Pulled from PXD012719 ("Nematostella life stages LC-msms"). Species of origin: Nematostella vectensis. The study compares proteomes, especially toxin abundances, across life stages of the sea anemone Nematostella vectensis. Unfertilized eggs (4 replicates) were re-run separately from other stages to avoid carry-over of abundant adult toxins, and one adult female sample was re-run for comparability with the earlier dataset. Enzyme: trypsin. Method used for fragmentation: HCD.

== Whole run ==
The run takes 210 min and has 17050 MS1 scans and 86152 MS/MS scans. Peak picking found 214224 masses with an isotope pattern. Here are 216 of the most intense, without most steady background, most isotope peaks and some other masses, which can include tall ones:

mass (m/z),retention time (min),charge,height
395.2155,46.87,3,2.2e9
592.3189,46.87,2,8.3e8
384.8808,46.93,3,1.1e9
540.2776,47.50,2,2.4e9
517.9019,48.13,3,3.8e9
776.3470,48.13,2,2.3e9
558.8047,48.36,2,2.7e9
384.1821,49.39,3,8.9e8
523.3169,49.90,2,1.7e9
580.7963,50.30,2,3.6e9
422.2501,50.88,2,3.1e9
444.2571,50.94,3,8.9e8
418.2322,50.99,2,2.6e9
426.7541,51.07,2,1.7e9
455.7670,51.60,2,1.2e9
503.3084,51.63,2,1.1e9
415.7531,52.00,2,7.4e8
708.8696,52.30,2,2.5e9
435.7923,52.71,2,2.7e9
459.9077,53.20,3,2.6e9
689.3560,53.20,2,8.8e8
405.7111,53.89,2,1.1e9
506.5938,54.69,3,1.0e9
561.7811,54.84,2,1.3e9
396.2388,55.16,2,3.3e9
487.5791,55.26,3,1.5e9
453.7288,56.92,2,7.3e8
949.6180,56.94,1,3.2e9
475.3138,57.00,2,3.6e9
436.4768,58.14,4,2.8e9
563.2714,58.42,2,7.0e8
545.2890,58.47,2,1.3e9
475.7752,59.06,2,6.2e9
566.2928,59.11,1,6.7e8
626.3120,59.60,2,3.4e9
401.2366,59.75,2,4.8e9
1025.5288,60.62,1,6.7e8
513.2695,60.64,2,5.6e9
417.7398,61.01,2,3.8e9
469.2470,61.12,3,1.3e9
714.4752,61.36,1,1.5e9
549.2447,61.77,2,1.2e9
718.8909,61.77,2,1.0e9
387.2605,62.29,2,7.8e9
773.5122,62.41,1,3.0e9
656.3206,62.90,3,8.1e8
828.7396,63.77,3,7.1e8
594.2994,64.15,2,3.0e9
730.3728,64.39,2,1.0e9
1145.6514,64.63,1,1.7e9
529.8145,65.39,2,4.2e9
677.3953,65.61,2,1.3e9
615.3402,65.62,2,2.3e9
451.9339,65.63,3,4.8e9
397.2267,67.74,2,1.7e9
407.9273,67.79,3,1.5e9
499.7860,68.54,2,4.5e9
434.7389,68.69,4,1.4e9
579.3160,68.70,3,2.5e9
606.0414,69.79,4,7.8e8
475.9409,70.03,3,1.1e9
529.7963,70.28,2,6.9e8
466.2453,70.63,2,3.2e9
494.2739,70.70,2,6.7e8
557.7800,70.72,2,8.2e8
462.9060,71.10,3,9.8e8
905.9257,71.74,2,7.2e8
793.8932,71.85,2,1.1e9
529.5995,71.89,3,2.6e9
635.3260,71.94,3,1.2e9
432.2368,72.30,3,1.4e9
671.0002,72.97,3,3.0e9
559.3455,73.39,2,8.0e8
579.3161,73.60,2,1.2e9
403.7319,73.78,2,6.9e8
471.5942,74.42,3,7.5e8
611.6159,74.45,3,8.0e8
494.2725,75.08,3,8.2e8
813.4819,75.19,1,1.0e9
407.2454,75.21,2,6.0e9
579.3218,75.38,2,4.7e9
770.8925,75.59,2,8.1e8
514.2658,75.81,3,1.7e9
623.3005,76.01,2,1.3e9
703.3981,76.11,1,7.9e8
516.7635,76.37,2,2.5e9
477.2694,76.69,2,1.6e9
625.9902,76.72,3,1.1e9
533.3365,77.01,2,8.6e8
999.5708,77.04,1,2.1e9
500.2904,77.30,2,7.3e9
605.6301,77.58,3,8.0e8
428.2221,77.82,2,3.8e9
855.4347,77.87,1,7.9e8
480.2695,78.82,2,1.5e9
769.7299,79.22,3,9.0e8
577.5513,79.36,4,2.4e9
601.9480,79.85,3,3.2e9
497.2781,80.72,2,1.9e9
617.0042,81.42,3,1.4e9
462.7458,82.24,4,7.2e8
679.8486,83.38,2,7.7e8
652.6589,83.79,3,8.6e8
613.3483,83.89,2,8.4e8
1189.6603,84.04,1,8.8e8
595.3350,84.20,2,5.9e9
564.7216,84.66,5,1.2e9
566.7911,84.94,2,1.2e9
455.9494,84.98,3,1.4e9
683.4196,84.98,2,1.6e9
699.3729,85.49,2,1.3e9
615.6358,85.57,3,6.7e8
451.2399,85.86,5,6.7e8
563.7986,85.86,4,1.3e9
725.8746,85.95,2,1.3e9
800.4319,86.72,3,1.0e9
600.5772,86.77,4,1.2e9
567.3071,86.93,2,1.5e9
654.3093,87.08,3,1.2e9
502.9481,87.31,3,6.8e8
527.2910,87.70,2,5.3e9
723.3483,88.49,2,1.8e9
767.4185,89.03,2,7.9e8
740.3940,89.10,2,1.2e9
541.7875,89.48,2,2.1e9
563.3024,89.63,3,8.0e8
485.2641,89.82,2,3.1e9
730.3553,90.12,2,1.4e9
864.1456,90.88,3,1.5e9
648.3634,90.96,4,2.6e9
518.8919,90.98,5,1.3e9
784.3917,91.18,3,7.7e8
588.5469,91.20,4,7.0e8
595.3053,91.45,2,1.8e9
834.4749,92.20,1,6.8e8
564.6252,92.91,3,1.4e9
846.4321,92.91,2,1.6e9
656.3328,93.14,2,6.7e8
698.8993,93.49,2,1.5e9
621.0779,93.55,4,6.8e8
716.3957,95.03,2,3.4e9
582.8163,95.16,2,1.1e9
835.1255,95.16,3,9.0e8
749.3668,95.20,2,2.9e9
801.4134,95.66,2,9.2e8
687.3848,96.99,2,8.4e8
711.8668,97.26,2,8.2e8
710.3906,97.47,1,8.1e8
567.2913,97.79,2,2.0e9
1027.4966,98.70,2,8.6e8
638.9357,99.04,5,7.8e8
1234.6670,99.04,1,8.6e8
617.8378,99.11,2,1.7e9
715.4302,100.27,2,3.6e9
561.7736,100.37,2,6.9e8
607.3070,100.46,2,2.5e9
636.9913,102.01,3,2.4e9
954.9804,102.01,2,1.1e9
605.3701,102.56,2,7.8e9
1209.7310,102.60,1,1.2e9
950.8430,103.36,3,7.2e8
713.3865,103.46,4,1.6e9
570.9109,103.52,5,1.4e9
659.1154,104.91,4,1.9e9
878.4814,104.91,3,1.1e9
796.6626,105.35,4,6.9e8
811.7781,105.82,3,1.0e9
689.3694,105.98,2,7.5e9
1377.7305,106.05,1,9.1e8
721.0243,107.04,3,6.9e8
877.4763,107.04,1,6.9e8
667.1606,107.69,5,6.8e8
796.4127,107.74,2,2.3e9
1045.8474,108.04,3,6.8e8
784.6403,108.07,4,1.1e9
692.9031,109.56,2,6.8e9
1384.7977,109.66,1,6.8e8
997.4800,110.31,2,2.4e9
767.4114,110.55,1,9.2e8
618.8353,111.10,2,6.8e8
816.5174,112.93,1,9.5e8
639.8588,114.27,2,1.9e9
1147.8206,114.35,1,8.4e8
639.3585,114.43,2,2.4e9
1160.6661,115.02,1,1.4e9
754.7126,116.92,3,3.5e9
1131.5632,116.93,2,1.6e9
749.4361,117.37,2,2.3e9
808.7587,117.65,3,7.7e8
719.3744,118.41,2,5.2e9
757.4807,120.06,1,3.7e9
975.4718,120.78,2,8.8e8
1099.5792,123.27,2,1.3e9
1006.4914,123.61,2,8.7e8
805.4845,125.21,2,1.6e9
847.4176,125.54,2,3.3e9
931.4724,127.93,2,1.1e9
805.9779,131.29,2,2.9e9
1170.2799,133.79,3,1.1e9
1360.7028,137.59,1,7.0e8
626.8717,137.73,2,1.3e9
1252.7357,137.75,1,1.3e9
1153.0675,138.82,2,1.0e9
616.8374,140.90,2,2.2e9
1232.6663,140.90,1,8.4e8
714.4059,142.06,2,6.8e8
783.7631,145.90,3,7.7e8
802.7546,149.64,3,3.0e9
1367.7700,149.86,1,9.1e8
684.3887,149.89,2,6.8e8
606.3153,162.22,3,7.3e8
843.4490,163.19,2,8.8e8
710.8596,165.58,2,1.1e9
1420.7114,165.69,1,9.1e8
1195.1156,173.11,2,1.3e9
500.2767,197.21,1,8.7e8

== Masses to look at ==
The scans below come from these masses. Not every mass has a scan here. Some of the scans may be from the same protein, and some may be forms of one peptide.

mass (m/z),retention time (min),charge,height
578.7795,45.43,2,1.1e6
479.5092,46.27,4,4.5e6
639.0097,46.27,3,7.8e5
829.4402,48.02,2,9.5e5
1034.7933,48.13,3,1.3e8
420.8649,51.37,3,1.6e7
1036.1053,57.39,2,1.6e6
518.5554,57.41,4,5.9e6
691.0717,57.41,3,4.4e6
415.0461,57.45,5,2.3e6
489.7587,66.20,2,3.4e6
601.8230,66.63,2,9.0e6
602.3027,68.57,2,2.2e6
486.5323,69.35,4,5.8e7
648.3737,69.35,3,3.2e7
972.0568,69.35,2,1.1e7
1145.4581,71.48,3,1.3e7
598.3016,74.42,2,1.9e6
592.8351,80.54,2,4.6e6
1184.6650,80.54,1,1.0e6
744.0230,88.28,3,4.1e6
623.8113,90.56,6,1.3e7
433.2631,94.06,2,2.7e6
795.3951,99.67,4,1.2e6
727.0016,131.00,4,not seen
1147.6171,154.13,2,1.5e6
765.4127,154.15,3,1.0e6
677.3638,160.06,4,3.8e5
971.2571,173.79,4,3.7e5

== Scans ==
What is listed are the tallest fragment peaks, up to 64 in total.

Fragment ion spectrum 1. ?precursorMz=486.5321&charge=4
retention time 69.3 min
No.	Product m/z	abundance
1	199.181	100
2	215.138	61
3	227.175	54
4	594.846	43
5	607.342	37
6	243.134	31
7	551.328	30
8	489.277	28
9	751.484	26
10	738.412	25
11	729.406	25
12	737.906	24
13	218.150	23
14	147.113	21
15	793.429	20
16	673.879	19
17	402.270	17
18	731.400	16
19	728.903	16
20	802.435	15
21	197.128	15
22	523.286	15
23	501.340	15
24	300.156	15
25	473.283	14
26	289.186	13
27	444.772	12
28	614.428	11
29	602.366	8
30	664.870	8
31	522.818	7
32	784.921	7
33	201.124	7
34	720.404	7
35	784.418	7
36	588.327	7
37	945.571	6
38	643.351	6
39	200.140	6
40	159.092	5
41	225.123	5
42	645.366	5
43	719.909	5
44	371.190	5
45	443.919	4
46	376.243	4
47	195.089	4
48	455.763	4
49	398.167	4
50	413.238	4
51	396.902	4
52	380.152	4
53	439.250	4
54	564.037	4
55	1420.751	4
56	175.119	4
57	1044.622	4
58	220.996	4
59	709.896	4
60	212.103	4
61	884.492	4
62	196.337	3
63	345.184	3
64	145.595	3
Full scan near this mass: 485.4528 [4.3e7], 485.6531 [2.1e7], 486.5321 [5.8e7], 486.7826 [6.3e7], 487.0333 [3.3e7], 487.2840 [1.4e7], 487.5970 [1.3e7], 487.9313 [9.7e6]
Best match: ILLEGAGTSGVGHHIVLAAK (prob. 99%)
Protein: UspA domain-containing protein (NEMVEDRAFT_v1g242153, A7S1A8)
Marked peaks: y1 at 147.113, y2 at 218.150, y3 at 289.186, y4 at 402.270, y5 at 501.340, y6 at 614.428, y7 at 751.484, y7^2 at 376.243, y8^2 at 444.772, y9 at 945.571, y9^2 at 473.283, y10 at 1044.622, y10^2 at 522.818, y11^2 at 551.328, y12^2 at 594.846, y12^3 at 396.902, y13^2 at 645.366, y14^2 at 673.879, y16^2 at 737.906, y17^2 at 802.435, b2 at 227.175, y2-H2O at 200.140, y2-NH3 at 201.124, y14-H2O^2 at 664.870, y16-H2O^2 at 728.903, y16-NH3^2 at 729.406, y17-H2O^2 at 793.429, a2 at 199.181, internal GH at 195.089, internal LE-CO at 215.138, internal LE-H2O at 225.123, internal LE at 243.134, internal LEG at 300.156, internal LEGA at 371.190, internal LLEG at 413.238, y16^2 isotope at 738.412

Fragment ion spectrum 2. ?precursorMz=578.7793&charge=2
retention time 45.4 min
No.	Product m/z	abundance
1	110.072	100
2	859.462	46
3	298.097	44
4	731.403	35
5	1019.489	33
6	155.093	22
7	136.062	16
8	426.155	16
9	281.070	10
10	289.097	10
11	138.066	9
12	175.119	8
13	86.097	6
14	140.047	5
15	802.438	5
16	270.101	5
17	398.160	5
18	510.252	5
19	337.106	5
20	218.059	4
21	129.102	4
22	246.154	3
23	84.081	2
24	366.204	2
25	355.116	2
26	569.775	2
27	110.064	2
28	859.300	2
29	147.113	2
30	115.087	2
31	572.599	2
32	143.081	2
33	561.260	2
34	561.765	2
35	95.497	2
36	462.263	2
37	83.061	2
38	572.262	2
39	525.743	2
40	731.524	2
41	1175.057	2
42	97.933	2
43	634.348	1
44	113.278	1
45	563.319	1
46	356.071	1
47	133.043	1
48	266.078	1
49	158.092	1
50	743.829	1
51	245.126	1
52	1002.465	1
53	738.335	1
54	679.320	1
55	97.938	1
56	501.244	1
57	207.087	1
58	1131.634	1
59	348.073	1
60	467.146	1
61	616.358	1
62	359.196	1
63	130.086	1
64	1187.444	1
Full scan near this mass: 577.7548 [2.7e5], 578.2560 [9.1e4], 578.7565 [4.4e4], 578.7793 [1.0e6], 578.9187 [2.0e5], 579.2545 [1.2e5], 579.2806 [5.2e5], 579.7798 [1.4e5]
Best match: not identified

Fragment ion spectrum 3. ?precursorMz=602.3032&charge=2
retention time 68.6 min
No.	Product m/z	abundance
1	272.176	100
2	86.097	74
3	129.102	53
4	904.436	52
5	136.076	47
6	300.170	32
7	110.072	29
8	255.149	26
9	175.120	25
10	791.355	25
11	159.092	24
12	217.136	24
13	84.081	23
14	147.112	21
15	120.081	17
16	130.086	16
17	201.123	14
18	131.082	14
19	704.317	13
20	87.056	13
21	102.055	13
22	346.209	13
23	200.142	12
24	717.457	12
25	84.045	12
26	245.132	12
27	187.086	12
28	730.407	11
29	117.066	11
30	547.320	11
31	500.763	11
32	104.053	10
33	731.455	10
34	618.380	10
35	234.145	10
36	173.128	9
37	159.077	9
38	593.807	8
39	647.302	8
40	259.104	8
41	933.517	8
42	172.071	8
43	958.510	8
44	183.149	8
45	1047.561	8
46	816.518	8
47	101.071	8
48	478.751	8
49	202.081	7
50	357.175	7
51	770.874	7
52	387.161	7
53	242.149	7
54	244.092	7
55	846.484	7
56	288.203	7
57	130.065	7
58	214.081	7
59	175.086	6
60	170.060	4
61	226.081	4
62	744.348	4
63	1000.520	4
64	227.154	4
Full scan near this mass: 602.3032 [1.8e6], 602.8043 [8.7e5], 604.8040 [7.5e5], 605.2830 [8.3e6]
Best match: WIISGGEDGAAK (prob. 99%)
Protein: Katanin p80 WD40 repeat-containing subunit B1 (KATNB1, A7SV12)
Marked peaks: y1 at 147.112, y4 at 346.209, y7 at 647.302, y8 at 704.317, y9 at 791.355, y10 at 904.436, b2 at 300.170, y1-H2O at 129.102, y1-NH3 at 130.086, y2-NH3 at 201.123, a2 at 272.176, internal SGG at 202.081, internal GGE-H2O at 226.081, internal GGE at 244.092, immonium E-H2O at 84.045, immonium K-NH3 at 84.081, immonium L/I at 86.097, immonium E at 102.055, immonium W at 159.092

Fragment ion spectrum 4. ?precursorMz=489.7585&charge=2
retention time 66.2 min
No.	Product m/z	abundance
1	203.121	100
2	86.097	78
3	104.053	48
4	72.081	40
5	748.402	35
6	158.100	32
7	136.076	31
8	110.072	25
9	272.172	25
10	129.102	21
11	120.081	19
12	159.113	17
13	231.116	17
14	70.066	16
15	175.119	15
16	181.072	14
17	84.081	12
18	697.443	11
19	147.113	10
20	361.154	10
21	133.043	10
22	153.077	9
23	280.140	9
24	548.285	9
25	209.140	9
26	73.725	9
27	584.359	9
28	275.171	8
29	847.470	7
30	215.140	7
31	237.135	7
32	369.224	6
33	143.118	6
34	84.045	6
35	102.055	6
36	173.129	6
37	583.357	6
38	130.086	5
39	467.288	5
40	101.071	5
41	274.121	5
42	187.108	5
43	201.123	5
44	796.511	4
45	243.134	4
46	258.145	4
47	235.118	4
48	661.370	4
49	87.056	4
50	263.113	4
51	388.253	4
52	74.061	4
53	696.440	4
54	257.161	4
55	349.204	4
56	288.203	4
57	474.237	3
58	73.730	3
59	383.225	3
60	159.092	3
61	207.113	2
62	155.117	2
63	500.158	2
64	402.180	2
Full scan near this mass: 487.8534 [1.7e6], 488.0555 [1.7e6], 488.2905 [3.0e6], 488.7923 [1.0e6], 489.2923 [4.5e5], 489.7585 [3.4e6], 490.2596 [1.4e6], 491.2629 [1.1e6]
Best match: MVSLC(+57.02)LQK (prob. 99%)
Protein: non-specific serine/threonine protein kinase (NEMVEDRAFT_v1g130600, A7ST31)
Marked peaks: y1 at 147.113, y2 at 275.171, y3 at 388.253, y4 at 548.285, y5 at 661.370, y6 at 748.402, y7 at 847.470, b2 at 231.116, y1-H2O at 129.102, y1-NH3 at 130.086, y2-H2O at 257.161, y2-NH3 at 258.145, a2 at 203.121, internal VS-CO at 159.113, internal SL-CO at 173.129, internal VS at 187.108, internal SL at 201.123, internal LC(+57.02) at 274.121, internal SLC(+57.02) at 361.154, internal C(+57.02)LQ at 402.180, internal SLC(+57.02)L at 474.237, immonium V at 72.081, immonium Q-NH3 at 84.045, immonium K-NH3 at 84.081, immonium L/I at 86.097, immonium Q at 101.071, immonium M at 104.053, immonium C(cam) at 133.043

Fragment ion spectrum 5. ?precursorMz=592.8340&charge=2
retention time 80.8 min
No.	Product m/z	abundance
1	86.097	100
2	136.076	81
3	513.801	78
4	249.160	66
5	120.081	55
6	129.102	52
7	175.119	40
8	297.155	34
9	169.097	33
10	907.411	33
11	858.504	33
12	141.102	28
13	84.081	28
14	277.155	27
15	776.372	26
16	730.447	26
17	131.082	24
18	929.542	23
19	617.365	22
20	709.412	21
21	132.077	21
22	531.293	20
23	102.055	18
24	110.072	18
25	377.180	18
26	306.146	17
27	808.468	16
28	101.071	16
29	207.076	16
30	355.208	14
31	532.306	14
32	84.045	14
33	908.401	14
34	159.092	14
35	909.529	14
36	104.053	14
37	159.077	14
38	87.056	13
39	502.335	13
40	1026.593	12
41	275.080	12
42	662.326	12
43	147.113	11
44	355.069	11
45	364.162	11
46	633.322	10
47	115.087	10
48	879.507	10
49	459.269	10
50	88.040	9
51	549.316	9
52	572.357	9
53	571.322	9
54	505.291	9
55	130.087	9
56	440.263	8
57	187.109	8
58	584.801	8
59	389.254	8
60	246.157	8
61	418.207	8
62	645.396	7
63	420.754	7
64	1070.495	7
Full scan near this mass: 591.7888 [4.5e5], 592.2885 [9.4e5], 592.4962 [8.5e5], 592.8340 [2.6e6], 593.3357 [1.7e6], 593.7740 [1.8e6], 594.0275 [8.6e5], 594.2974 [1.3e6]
Best match: SAPAQLDLTLR (prob. 99%)
Protein: non-specific serine/threonine protein kinase (NEMVEDRAFT_v1g130600, A7ST31)
Marked peaks: y1 at 175.119, y3 at 389.254, y4 at 502.335, y5 at 617.365, y6 at 730.447, y7 at 858.504, y8 at 929.542, y9 at 1026.593, y9^2 at 513.801, y10^2 at 549.316, b2 at 159.077, y7-H2O^2 at 420.754, y9-NH3^2 at 505.291, a2 at 131.082, internal PAQ at 297.155, immonium Q-NH3 at 84.045, immonium L/I at 86.097, immonium D at 88.040, immonium Q at 101.071

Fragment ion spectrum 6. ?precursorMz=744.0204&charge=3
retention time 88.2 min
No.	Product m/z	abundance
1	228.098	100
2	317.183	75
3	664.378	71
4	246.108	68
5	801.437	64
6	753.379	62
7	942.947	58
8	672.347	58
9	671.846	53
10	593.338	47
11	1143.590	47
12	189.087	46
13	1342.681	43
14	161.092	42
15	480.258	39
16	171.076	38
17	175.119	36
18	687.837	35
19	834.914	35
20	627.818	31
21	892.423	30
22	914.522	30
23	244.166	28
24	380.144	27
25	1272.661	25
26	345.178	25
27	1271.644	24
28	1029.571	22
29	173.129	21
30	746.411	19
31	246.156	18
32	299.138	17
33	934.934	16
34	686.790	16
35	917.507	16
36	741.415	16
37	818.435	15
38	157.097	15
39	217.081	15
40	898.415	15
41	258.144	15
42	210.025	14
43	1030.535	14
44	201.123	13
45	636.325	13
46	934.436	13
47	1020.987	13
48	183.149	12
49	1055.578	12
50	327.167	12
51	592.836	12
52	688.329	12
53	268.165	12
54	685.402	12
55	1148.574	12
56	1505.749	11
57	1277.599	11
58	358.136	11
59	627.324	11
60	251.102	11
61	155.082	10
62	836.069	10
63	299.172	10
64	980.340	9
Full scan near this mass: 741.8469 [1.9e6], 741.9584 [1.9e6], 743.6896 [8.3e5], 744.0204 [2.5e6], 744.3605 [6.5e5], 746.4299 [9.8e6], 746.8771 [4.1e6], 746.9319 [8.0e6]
Best match: unassigned

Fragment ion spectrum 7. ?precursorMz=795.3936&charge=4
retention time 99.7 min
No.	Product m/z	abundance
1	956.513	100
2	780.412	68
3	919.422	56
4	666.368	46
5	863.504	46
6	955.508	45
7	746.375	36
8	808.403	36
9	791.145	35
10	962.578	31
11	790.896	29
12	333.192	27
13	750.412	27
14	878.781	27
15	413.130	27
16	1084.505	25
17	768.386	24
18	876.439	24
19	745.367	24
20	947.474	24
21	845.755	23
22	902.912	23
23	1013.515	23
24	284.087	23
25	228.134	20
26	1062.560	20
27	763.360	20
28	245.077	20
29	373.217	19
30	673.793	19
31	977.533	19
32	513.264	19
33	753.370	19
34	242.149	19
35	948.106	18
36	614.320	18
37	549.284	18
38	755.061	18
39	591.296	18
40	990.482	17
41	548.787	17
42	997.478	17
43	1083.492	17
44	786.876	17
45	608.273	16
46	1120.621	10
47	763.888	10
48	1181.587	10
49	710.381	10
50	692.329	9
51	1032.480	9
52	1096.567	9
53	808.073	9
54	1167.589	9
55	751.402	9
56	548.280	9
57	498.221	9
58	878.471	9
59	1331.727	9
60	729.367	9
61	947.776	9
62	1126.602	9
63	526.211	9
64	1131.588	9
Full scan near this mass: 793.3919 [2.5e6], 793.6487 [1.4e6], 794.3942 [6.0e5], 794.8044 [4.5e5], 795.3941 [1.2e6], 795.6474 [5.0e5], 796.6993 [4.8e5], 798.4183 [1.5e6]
Best match: EGDEIVIC(+57.02)HVSELHPPALPHALATEEWK as its M+1 isotope (prob. 90%)
Protein: UspA domain-containing protein (NEMVEDRAFT_v1g242153, A7S1A8)
Marked peaks: y2 at 333.192, y5 at 692.329, y6 at 763.360, y7 at 876.439, y8 at 947.474, y10 at 1181.587, y10^2 at 591.296, y14^2 at 780.412, y18^2 at 1013.515, y20^2 at 1131.588, y21^3 at 808.073, y22^3 at 845.755, y23^3 at 878.781, b3-H2O at 284.087, b4-H2O at 413.130, b5-H2O at 526.211, parent-NH3^4 at 790.896, parent-NH3^4 isotope at 791.145, y21^3 isotope at 808.403

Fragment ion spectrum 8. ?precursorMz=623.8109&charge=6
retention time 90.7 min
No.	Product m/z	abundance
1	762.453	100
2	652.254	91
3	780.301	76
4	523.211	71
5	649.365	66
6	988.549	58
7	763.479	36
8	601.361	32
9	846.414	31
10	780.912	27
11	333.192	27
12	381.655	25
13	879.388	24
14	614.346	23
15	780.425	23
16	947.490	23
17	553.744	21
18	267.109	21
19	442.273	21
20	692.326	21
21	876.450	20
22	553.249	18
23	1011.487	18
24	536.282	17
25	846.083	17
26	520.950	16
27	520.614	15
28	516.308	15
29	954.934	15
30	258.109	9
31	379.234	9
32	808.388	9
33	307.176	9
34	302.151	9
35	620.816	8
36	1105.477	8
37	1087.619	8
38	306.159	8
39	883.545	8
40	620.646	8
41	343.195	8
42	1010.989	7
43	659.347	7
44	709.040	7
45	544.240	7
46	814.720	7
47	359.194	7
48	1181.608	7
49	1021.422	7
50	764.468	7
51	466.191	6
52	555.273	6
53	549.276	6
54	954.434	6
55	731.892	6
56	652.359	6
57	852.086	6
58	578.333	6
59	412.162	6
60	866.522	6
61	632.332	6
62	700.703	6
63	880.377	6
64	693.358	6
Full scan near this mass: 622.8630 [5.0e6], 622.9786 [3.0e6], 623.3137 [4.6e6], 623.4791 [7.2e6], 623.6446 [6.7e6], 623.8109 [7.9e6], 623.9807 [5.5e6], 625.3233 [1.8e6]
Best match: EHYKEGDEIVIC(+57.02)HVSELHPPALPHALATEEWK as its M+3 isotope (prob. 90%)
Protein: UspA domain-containing protein (NEMVEDRAFT_v1g242153, A7S1A8)
Marked peaks: y2 at 333.192, y5 at 692.326, y7 at 876.450, y8 at 947.490, y10 at 1181.608, y13^2 at 731.892, y14^2 at 780.425, y14^3 at 520.614, y19^3 at 709.040, b2 at 267.109, b22^3 at 852.086, b3-H2O at 412.162, b16-H2O^2 at 954.434, b16-NH3^2 at 954.934, b17-H2O^2 at 1010.989, b17-NH3^2 at 1011.487, y14^3 isotope at 520.950

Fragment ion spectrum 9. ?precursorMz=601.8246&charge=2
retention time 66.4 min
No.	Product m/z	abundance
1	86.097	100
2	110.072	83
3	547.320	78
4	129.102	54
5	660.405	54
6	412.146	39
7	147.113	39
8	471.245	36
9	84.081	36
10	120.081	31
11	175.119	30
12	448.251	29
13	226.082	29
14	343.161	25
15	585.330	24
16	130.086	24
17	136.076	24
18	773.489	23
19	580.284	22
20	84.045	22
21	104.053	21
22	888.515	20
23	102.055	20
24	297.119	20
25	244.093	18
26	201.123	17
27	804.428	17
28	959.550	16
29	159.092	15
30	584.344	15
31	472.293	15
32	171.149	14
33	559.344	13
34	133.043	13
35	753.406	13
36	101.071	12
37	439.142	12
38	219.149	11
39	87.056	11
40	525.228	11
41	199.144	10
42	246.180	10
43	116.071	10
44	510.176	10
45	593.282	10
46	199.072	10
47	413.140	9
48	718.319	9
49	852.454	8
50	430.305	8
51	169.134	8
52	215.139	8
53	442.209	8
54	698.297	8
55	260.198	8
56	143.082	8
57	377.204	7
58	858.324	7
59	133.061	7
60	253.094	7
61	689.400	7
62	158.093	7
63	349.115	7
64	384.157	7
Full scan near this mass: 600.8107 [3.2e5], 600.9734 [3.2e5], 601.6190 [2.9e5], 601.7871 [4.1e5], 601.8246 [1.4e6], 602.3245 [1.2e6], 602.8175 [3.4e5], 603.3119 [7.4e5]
Best match: ENADLIVTATR (prob. 99%)
Protein: UspA domain-containing protein (NEMVEDRAFT_v1g242153, A7S1A8)
Marked peaks: y1 at 175.119, y4 at 448.251, y5 at 547.320, y6 at 660.405, y7 at 773.489, y8 at 888.515, y9 at 959.550, b2 at 244.093, y1-NH3 at 158.093, b2-H2O at 226.082, b3-H2O at 297.119, b4-H2O at 412.146, b5-H2O at 525.228, a1 at 102.055, immonium E-H2O at 84.045, immonium L/I at 86.097, immonium N at 87.056

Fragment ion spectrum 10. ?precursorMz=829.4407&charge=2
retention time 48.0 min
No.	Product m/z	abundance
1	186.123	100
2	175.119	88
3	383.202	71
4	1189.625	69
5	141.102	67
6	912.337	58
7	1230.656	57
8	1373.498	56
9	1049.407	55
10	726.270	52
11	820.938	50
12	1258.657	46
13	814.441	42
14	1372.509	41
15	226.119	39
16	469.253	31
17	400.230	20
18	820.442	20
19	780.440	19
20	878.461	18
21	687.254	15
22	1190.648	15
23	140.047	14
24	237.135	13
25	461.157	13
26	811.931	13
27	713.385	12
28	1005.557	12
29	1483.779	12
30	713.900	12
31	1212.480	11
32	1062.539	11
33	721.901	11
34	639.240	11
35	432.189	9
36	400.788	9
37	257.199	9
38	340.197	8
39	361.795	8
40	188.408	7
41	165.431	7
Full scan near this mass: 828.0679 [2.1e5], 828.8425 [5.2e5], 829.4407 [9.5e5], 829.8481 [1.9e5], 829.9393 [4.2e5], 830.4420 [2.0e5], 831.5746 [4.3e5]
Best match: GASPRPSPQPSPVPQR (prob. 90%)
Protein: UspA domain-containing protein (NEMVEDRAFT_v1g242153, A7S1A8)
Marked peaks: y1 at 175.119, y3 at 400.230, y7 at 780.440, y9 at 1005.557, y11 at 1189.625, y13^2 at 721.901, b5 at 469.253, b9 at 878.461, b11 at 1062.539, b13 at 1258.657, b15 at 1483.779, y3-NH3 at 383.202, y13-NH3^2 at 713.385, a13 at 1230.656, parent-H2O^2 at 820.442, parent-NH3^2 at 820.938

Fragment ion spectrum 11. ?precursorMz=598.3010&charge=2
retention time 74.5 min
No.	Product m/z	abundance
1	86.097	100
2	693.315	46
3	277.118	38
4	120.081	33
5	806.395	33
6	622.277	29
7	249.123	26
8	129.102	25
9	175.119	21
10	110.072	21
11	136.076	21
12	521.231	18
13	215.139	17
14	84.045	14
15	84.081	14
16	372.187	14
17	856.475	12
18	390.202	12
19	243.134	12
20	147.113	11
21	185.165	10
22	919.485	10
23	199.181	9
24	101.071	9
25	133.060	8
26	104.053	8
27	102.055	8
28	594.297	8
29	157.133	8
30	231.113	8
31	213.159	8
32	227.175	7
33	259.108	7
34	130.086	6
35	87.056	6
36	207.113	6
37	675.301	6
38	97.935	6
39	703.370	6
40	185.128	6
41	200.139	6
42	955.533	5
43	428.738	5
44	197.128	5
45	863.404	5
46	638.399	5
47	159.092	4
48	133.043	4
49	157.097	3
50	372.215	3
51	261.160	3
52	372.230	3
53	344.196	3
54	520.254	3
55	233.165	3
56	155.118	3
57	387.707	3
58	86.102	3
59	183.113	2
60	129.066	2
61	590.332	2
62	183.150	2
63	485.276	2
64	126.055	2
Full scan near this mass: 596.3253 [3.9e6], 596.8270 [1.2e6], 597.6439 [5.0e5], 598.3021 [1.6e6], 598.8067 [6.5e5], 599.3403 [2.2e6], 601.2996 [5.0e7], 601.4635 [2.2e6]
Best match: EFLLATGSSDR (prob. 99%)
Protein: Katanin p80 WD40 repeat-containing subunit B1 (KATNB1, A7SV12)
Marked peaks: y1 at 175.119, y5 at 521.231, y6 at 622.277, y7 at 693.315, y8 at 806.395, y9 at 919.485, b2 at 277.118, b3 at 390.202, y7-H2O at 675.301, b2-H2O at 259.108, b4-H2O at 485.276, a1 at 102.055, a2 at 249.123, internal LA-CO at 157.133, internal LA at 185.128, internal LL-CO at 199.181, internal LL at 227.175, internal FL-CO at 233.165, internal FL at 261.160, immonium E-H2O at 84.045, immonium L/I at 86.097, immonium F at 120.081

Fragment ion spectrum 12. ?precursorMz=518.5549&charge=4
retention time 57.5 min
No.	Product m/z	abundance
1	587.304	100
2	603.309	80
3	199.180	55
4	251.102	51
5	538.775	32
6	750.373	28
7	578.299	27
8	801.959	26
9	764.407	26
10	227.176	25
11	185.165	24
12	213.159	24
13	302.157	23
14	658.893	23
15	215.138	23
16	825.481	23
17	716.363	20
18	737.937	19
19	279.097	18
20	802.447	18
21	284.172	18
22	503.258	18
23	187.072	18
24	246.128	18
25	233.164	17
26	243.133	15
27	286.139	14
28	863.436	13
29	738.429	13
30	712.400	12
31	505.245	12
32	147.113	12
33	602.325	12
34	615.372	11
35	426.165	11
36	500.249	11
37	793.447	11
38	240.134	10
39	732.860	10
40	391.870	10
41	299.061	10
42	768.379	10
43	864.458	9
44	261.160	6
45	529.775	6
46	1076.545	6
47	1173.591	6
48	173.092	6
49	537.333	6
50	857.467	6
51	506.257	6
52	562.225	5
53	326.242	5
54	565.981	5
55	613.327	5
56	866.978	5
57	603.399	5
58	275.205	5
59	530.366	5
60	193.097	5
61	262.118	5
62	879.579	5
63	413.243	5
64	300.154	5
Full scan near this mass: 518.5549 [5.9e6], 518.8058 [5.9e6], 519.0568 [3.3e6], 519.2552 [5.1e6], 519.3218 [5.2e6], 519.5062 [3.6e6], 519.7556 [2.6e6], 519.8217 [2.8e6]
Relative to scan 1, this peptide measures about 128.09 Da heavier. The peaks in common include that scan's b2 and y1. Shifted by that mass, divided by the ion's charge: scan 1's y4 to 530.366 (y5 here), y7 to 879.579 (y8 here), y9^2 to 537.333 (y10^2 here), y11^2 to 615.372 (y12^2 here), y12^2 to 658.893 (y13^2 here).
Best match: ILLEGAGTSGVGHHIVLAAKK (prob. 99%)
Protein: UspA domain-containing protein (NEMVEDRAFT_v1g242153, A7S1A8)
Marked peaks: y1 at 147.113, y2 at 275.205, y5 at 530.366, y8 at 879.579, y10^2 at 537.333, y12^2 at 615.372, y13^2 at 658.893, y15^2 at 737.937, y17^2 at 801.959, b2 at 227.176, y17-NH3^2 at 793.447, y18-H2O^2 at 857.467, a2 at 199.180

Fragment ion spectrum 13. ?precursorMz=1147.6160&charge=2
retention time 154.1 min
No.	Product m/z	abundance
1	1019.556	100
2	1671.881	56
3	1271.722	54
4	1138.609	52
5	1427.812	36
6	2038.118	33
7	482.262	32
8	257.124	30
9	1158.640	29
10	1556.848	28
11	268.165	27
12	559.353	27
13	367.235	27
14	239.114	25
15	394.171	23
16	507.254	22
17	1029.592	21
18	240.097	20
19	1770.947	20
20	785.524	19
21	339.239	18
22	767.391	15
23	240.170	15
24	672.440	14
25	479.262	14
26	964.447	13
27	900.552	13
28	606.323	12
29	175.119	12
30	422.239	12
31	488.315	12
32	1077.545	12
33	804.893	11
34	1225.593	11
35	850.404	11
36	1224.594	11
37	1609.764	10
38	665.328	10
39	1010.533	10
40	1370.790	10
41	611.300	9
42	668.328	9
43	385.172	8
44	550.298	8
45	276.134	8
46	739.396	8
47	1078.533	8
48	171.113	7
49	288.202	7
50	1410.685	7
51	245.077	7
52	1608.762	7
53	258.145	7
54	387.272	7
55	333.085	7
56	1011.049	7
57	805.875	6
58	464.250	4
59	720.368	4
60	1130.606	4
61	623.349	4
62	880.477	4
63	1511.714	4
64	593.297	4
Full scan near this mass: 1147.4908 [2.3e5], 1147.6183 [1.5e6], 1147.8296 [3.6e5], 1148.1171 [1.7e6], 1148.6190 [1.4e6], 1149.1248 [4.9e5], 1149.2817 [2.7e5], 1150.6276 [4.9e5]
Best match: QQPGLVDEGVLEEDIIATVLR (prob. 99%)
Protein: non-specific serine/threonine protein kinase (NEMVEDRAFT_v1g130600, A7ST31)
Marked peaks: y1 at 175.119, y2 at 288.202, y3 at 387.272, y4 at 488.315, y5 at 559.353, y6 at 672.440, y7 at 785.524, y8 at 900.552, y9 at 1029.592, y10 at 1158.640, y11 at 1271.722, y12 at 1370.790, y13 at 1427.812, y14 at 1556.848, y15 at 1671.881, y16 at 1770.947, y19 at 2038.118, y19^2 at 1019.556, b2 at 257.124, b6 at 623.349, y19-NH3^2 at 1011.049, b2-H2O at 239.114, b2-NH3 at 240.097, b4-NH3 at 394.171, b5-NH3 at 507.254, b6-NH3 at 606.323, b7-H2O at 720.368, parent-H2O^2 at 1138.609, internal GL at 171.113, internal DE at 245.077, internal PGL at 268.165, internal PGLV at 367.235, internal PGLVD at 482.262, internal PGLVDE at 611.300

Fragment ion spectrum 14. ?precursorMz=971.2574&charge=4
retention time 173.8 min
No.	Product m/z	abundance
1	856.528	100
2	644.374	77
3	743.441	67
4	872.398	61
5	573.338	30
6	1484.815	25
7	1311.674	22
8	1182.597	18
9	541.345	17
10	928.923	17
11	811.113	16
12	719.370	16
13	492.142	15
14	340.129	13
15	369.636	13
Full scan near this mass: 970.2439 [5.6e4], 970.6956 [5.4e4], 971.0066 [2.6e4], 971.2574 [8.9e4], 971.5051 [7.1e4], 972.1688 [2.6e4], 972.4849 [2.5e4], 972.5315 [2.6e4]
Best match: FDFTFGKDTAEGVAQELVSAGLIDGQDLVIVAANLQK as its M+2 isotope (prob. 55%)
Protein: non-specific serine/threonine protein kinase (NEMVEDRAFT_v1g130600, A7ST31), if the peptide is right
Marked peaks: y5 at 573.338, y6 at 644.374, y7 at 743.441, y8 at 856.528, b16^2 at 872.398

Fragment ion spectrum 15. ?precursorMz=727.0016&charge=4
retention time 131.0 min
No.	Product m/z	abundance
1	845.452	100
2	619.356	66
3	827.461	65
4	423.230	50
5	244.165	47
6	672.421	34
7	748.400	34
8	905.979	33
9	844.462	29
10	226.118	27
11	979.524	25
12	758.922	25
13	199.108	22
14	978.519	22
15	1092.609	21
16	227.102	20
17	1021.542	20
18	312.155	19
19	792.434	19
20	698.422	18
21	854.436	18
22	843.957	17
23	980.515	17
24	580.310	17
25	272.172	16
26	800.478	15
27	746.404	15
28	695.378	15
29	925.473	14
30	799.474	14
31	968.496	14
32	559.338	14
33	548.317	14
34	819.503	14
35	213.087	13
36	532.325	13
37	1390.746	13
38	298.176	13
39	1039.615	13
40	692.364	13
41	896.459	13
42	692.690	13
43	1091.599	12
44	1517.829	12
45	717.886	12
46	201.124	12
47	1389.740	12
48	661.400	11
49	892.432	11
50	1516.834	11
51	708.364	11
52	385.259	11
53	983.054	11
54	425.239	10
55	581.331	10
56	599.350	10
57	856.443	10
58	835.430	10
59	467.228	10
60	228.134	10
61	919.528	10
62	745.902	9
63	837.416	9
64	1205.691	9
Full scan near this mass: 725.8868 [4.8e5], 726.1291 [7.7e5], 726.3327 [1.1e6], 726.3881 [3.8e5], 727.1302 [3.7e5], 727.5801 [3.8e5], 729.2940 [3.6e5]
Best match: none found

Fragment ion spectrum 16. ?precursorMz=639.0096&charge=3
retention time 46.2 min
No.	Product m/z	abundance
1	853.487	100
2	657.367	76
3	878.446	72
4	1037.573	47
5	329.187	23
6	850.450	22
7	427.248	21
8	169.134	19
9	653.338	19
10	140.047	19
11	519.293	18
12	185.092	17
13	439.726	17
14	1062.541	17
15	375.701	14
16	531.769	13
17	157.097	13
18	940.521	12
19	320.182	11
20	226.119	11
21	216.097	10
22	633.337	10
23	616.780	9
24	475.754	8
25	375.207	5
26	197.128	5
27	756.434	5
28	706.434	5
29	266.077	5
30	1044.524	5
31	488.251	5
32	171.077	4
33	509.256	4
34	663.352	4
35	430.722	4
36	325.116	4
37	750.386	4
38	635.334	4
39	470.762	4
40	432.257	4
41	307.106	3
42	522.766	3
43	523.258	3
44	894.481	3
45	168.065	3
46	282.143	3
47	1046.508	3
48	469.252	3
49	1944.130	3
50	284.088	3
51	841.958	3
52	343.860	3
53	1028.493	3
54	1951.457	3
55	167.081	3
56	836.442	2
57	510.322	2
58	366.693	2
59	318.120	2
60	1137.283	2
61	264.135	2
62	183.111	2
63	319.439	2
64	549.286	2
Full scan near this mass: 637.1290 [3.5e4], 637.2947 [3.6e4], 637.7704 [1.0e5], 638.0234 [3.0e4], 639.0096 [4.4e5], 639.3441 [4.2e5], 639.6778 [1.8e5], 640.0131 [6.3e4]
Against scan 10, this peptide measures about 257.14 Da heavier. Recurring here: scan 10's b5, b9 and b11. Shifted by that mass: that scan's y1 to 432.257 (y3 here), y3 to 657.367 (y5 here), y7 to 1037.573 (y9 here).
Best match: GASPRPSPQPSPVPQRKE (prob. 99%)
Protein: UspA domain-containing protein (NEMVEDRAFT_v1g242153, A7S1A8)
Marked peaks: y3 at 432.257, y5 at 657.367, y5^2 at 329.187, y6 at 756.434, y7 at 853.487, y7^2 at 427.248, y8 at 940.521, y8^2 at 470.762, y9 at 1037.573, y9^2 at 519.293, b3 at 216.097, b5 at 469.252, b7 at 653.338, b8 at 750.386, b8^2 at 375.701, b9 at 878.446, b9^2 at 439.726, b10^2 at 488.251, b11 at 1062.541, b11^2 at 531.769, y5-H2O^2 at 320.182, y15-NH3^2 at 841.958, b6-NH3 at 549.286, b7-H2O at 635.334, b8-H2O^2 at 366.693, b9-H2O^2 at 430.722, b11-H2O at 1044.524, b11-H2O^2 at 522.766, b11-NH3^2 at 523.258, a9 at 850.450, parent-NH3^3 at 633.337, internal SP-CO at 157.097, internal SP-H2O at 167.081, internal PV-CO at 169.134, internal SP at 185.092, internal PV at 197.128, internal PQ at 226.119, internal PSP-H2O at 264.135, internal PSP at 282.143, internal PRPSPQ at 663.352, internal PVPQRK at 706.434

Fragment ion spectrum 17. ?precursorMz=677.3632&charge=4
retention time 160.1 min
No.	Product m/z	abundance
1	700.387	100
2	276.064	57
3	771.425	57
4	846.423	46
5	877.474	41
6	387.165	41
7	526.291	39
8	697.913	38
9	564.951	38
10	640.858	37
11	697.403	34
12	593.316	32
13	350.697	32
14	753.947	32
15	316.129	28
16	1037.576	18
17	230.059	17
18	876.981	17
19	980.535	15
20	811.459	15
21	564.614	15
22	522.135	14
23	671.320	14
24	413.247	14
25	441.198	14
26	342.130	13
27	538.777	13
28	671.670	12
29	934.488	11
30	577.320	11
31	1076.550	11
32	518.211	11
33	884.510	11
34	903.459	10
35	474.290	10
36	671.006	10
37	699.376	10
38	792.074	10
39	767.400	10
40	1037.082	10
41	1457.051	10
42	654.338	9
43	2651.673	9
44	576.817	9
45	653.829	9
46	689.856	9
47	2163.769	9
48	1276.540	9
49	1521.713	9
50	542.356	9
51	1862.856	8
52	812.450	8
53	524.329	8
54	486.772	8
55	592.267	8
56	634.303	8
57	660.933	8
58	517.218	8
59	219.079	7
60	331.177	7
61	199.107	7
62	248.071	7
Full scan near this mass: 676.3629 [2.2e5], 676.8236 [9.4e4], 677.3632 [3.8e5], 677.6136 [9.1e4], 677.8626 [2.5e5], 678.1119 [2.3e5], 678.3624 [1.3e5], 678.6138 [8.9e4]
Best match: QGFAMVLAEILHHFDIIAPEDVIK (prob. 90%)
Protein: DNA polymerase V (NEMVEDRAFT_v1g240401, A7RSJ5)
Marked peaks: y4 at 474.290, y6 at 700.387, y6^2 at 350.697, y7 at 771.425, y8 at 884.510, y13^2 at 767.400, y17^2 at 980.535, y18^2 at 1037.082, b6 at 634.303, b3-NH3 at 316.129, b4-NH3 at 387.165, b5-H2O at 517.218, b5-NH3 at 518.211, b15-H2O^2 at 846.423, b16-NH3^2 at 903.459, internal PED at 342.130, internal PEDV at 441.198, y18^2 isotope at 1037.576

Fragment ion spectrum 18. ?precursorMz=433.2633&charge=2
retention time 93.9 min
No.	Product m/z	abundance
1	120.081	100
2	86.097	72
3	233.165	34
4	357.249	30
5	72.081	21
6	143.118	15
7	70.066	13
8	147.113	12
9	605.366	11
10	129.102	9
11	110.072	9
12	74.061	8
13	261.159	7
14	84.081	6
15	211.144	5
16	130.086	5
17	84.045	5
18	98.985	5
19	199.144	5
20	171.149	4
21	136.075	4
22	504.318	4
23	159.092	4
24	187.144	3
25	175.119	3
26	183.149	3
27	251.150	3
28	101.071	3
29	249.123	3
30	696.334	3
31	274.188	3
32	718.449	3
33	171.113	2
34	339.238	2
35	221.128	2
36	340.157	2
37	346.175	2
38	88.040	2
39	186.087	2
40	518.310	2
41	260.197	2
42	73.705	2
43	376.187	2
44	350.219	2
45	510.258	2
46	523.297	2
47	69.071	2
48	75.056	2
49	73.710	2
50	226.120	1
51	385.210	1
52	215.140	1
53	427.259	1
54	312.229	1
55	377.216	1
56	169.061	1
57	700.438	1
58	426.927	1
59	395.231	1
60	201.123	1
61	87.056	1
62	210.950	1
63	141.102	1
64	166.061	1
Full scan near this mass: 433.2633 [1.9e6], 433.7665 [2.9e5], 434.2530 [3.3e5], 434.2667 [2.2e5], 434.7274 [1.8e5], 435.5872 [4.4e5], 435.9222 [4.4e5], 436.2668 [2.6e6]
Best match: FLTFPLK (prob. 99%)
Protein: non-specific serine/threonine protein kinase (NEMVEDRAFT_v1g130600, A7ST31)
Marked peaks: y1 at 147.113, y2 at 260.197, y3 at 357.249, y4 at 504.318, y5 at 605.366, y6 at 718.449, b2 at 261.159, y1-H2O at 129.102, y1-NH3 at 130.086, y3-H2O at 339.238, y6-H2O at 700.438, a2 at 233.165, internal PL-CO at 183.149, internal LT-CO at 187.144, internal PL at 211.144, internal LT at 215.140, internal TF-CO at 221.128, internal TF at 249.123, internal TFP at 346.175, immonium P at 70.066, immonium T at 74.061, immonium K-NH3 at 84.081, immonium L/I at 86.097, immonium F at 120.081

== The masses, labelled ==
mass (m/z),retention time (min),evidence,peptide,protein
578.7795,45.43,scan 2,not assigned,-
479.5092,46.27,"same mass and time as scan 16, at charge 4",GASPRPSPQPSPVPQRKE,UspA domain-containing protein (A7S1A8)
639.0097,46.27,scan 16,GASPRPSPQPSPVPQRKE,UspA domain-containing protein (A7S1A8)
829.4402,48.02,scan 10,GASPRPSPQPSPVPQR,UspA domain-containing protein (A7S1A8)
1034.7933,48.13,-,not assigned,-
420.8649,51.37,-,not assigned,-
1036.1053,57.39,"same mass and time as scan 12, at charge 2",ILLEGAGTSGVGHHIVLAAKK,UspA domain-containing protein (A7S1A8)
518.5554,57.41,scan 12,ILLEGAGTSGVGHHIVLAAKK,UspA domain-containing protein (A7S1A8)
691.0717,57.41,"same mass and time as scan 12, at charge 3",ILLEGAGTSGVGHHIVLAAKK,UspA domain-containing protein (A7S1A8)
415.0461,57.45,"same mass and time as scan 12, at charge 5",ILLEGAGTSGVGHHIVLAAKK,UspA domain-containing protein (A7S1A8)
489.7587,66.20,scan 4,MVSLC(+57.02)LQK,non-specific serine/threonine protein kinase (A7ST31)
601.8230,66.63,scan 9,ENADLIVTATR,UspA domain-containing protein (A7S1A8)
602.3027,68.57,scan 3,WIISGGEDGAAK,KATNB1
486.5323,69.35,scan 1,ILLEGAGTSGVGHHIVLAAK,UspA domain-containing protein (A7S1A8)
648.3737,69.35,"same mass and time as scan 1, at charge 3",ILLEGAGTSGVGHHIVLAAK,UspA domain-containing protein (A7S1A8)
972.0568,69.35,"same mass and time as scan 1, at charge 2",ILLEGAGTSGVGHHIVLAAK,UspA domain-containing protein (A7S1A8)
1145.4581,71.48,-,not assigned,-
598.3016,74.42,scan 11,EFLLATGSSDR,KATNB1
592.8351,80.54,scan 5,SAPAQLDLTLR,non-specific serine/threonine protein kinase (A7ST31)
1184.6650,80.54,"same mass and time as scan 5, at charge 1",SAPAQLDLTLR,non-specific serine/threonine protein kinase (A7ST31)
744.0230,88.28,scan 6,not assigned,-
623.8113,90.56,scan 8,EHYKEGDEIVIC(+57.02)HVSELHPPALPHALATEEWK as its M+3 isotope,UspA domain-containing protein (A7S1A8)
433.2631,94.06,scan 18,FLTFPLK,non-specific serine/threonine protein kinase (A7ST31)
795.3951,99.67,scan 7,EGDEIVIC(+57.02)HVSELHPPALPHALATEEWK as its M+1 isotope,UspA domain-containing protein (A7S1A8)
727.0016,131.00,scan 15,not assigned,-
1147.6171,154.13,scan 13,QQPGLVDEGVLEEDIIATVLR,non-specific serine/threonine protein kinase (A7ST31)
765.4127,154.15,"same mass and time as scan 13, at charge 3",QQPGLVDEGVLEEDIIATVLR,non-specific serine/threonine protein kinase (A7ST31)
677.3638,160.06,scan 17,QGFAMVLAEILHHFDIIAPEDVIK,DNA polymerase V (A7RSJ5)
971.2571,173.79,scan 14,FDFTFGKDTAEGVAQELVSAGLIDGQDLVIVAANLQK as its M+2 isotope (uncertain),"non-specific serine/threonine protein kinase (A7ST31), if the peptide is right"

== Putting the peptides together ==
- Scans 1, 7, 8, 9, 10, 12 and 16: 7 peptides of UspA domain-containing protein (NEMVEDRAFT_v1g242153, A7S1A8). These scans cover residues 30-61, 91-122 and 154-171 of its 171 residues.
- Scans 3 and 11: 2 peptides of Katanin p80 WD40 repeat-containing subunit B1 (KATNB1, A7SV12). These scans cover residues 159-170 and 199-209 of its 686 residues.
- Scans 4, 5, 13 and 18: 4 peptides of non-specific serine/threonine protein kinase (NEMVEDRAFT_v1g130600, A7ST31). These scans cover residues 109-129, 270-277, 409-419 and 478-484 of its 506 residues. Scan 14 may belong here too.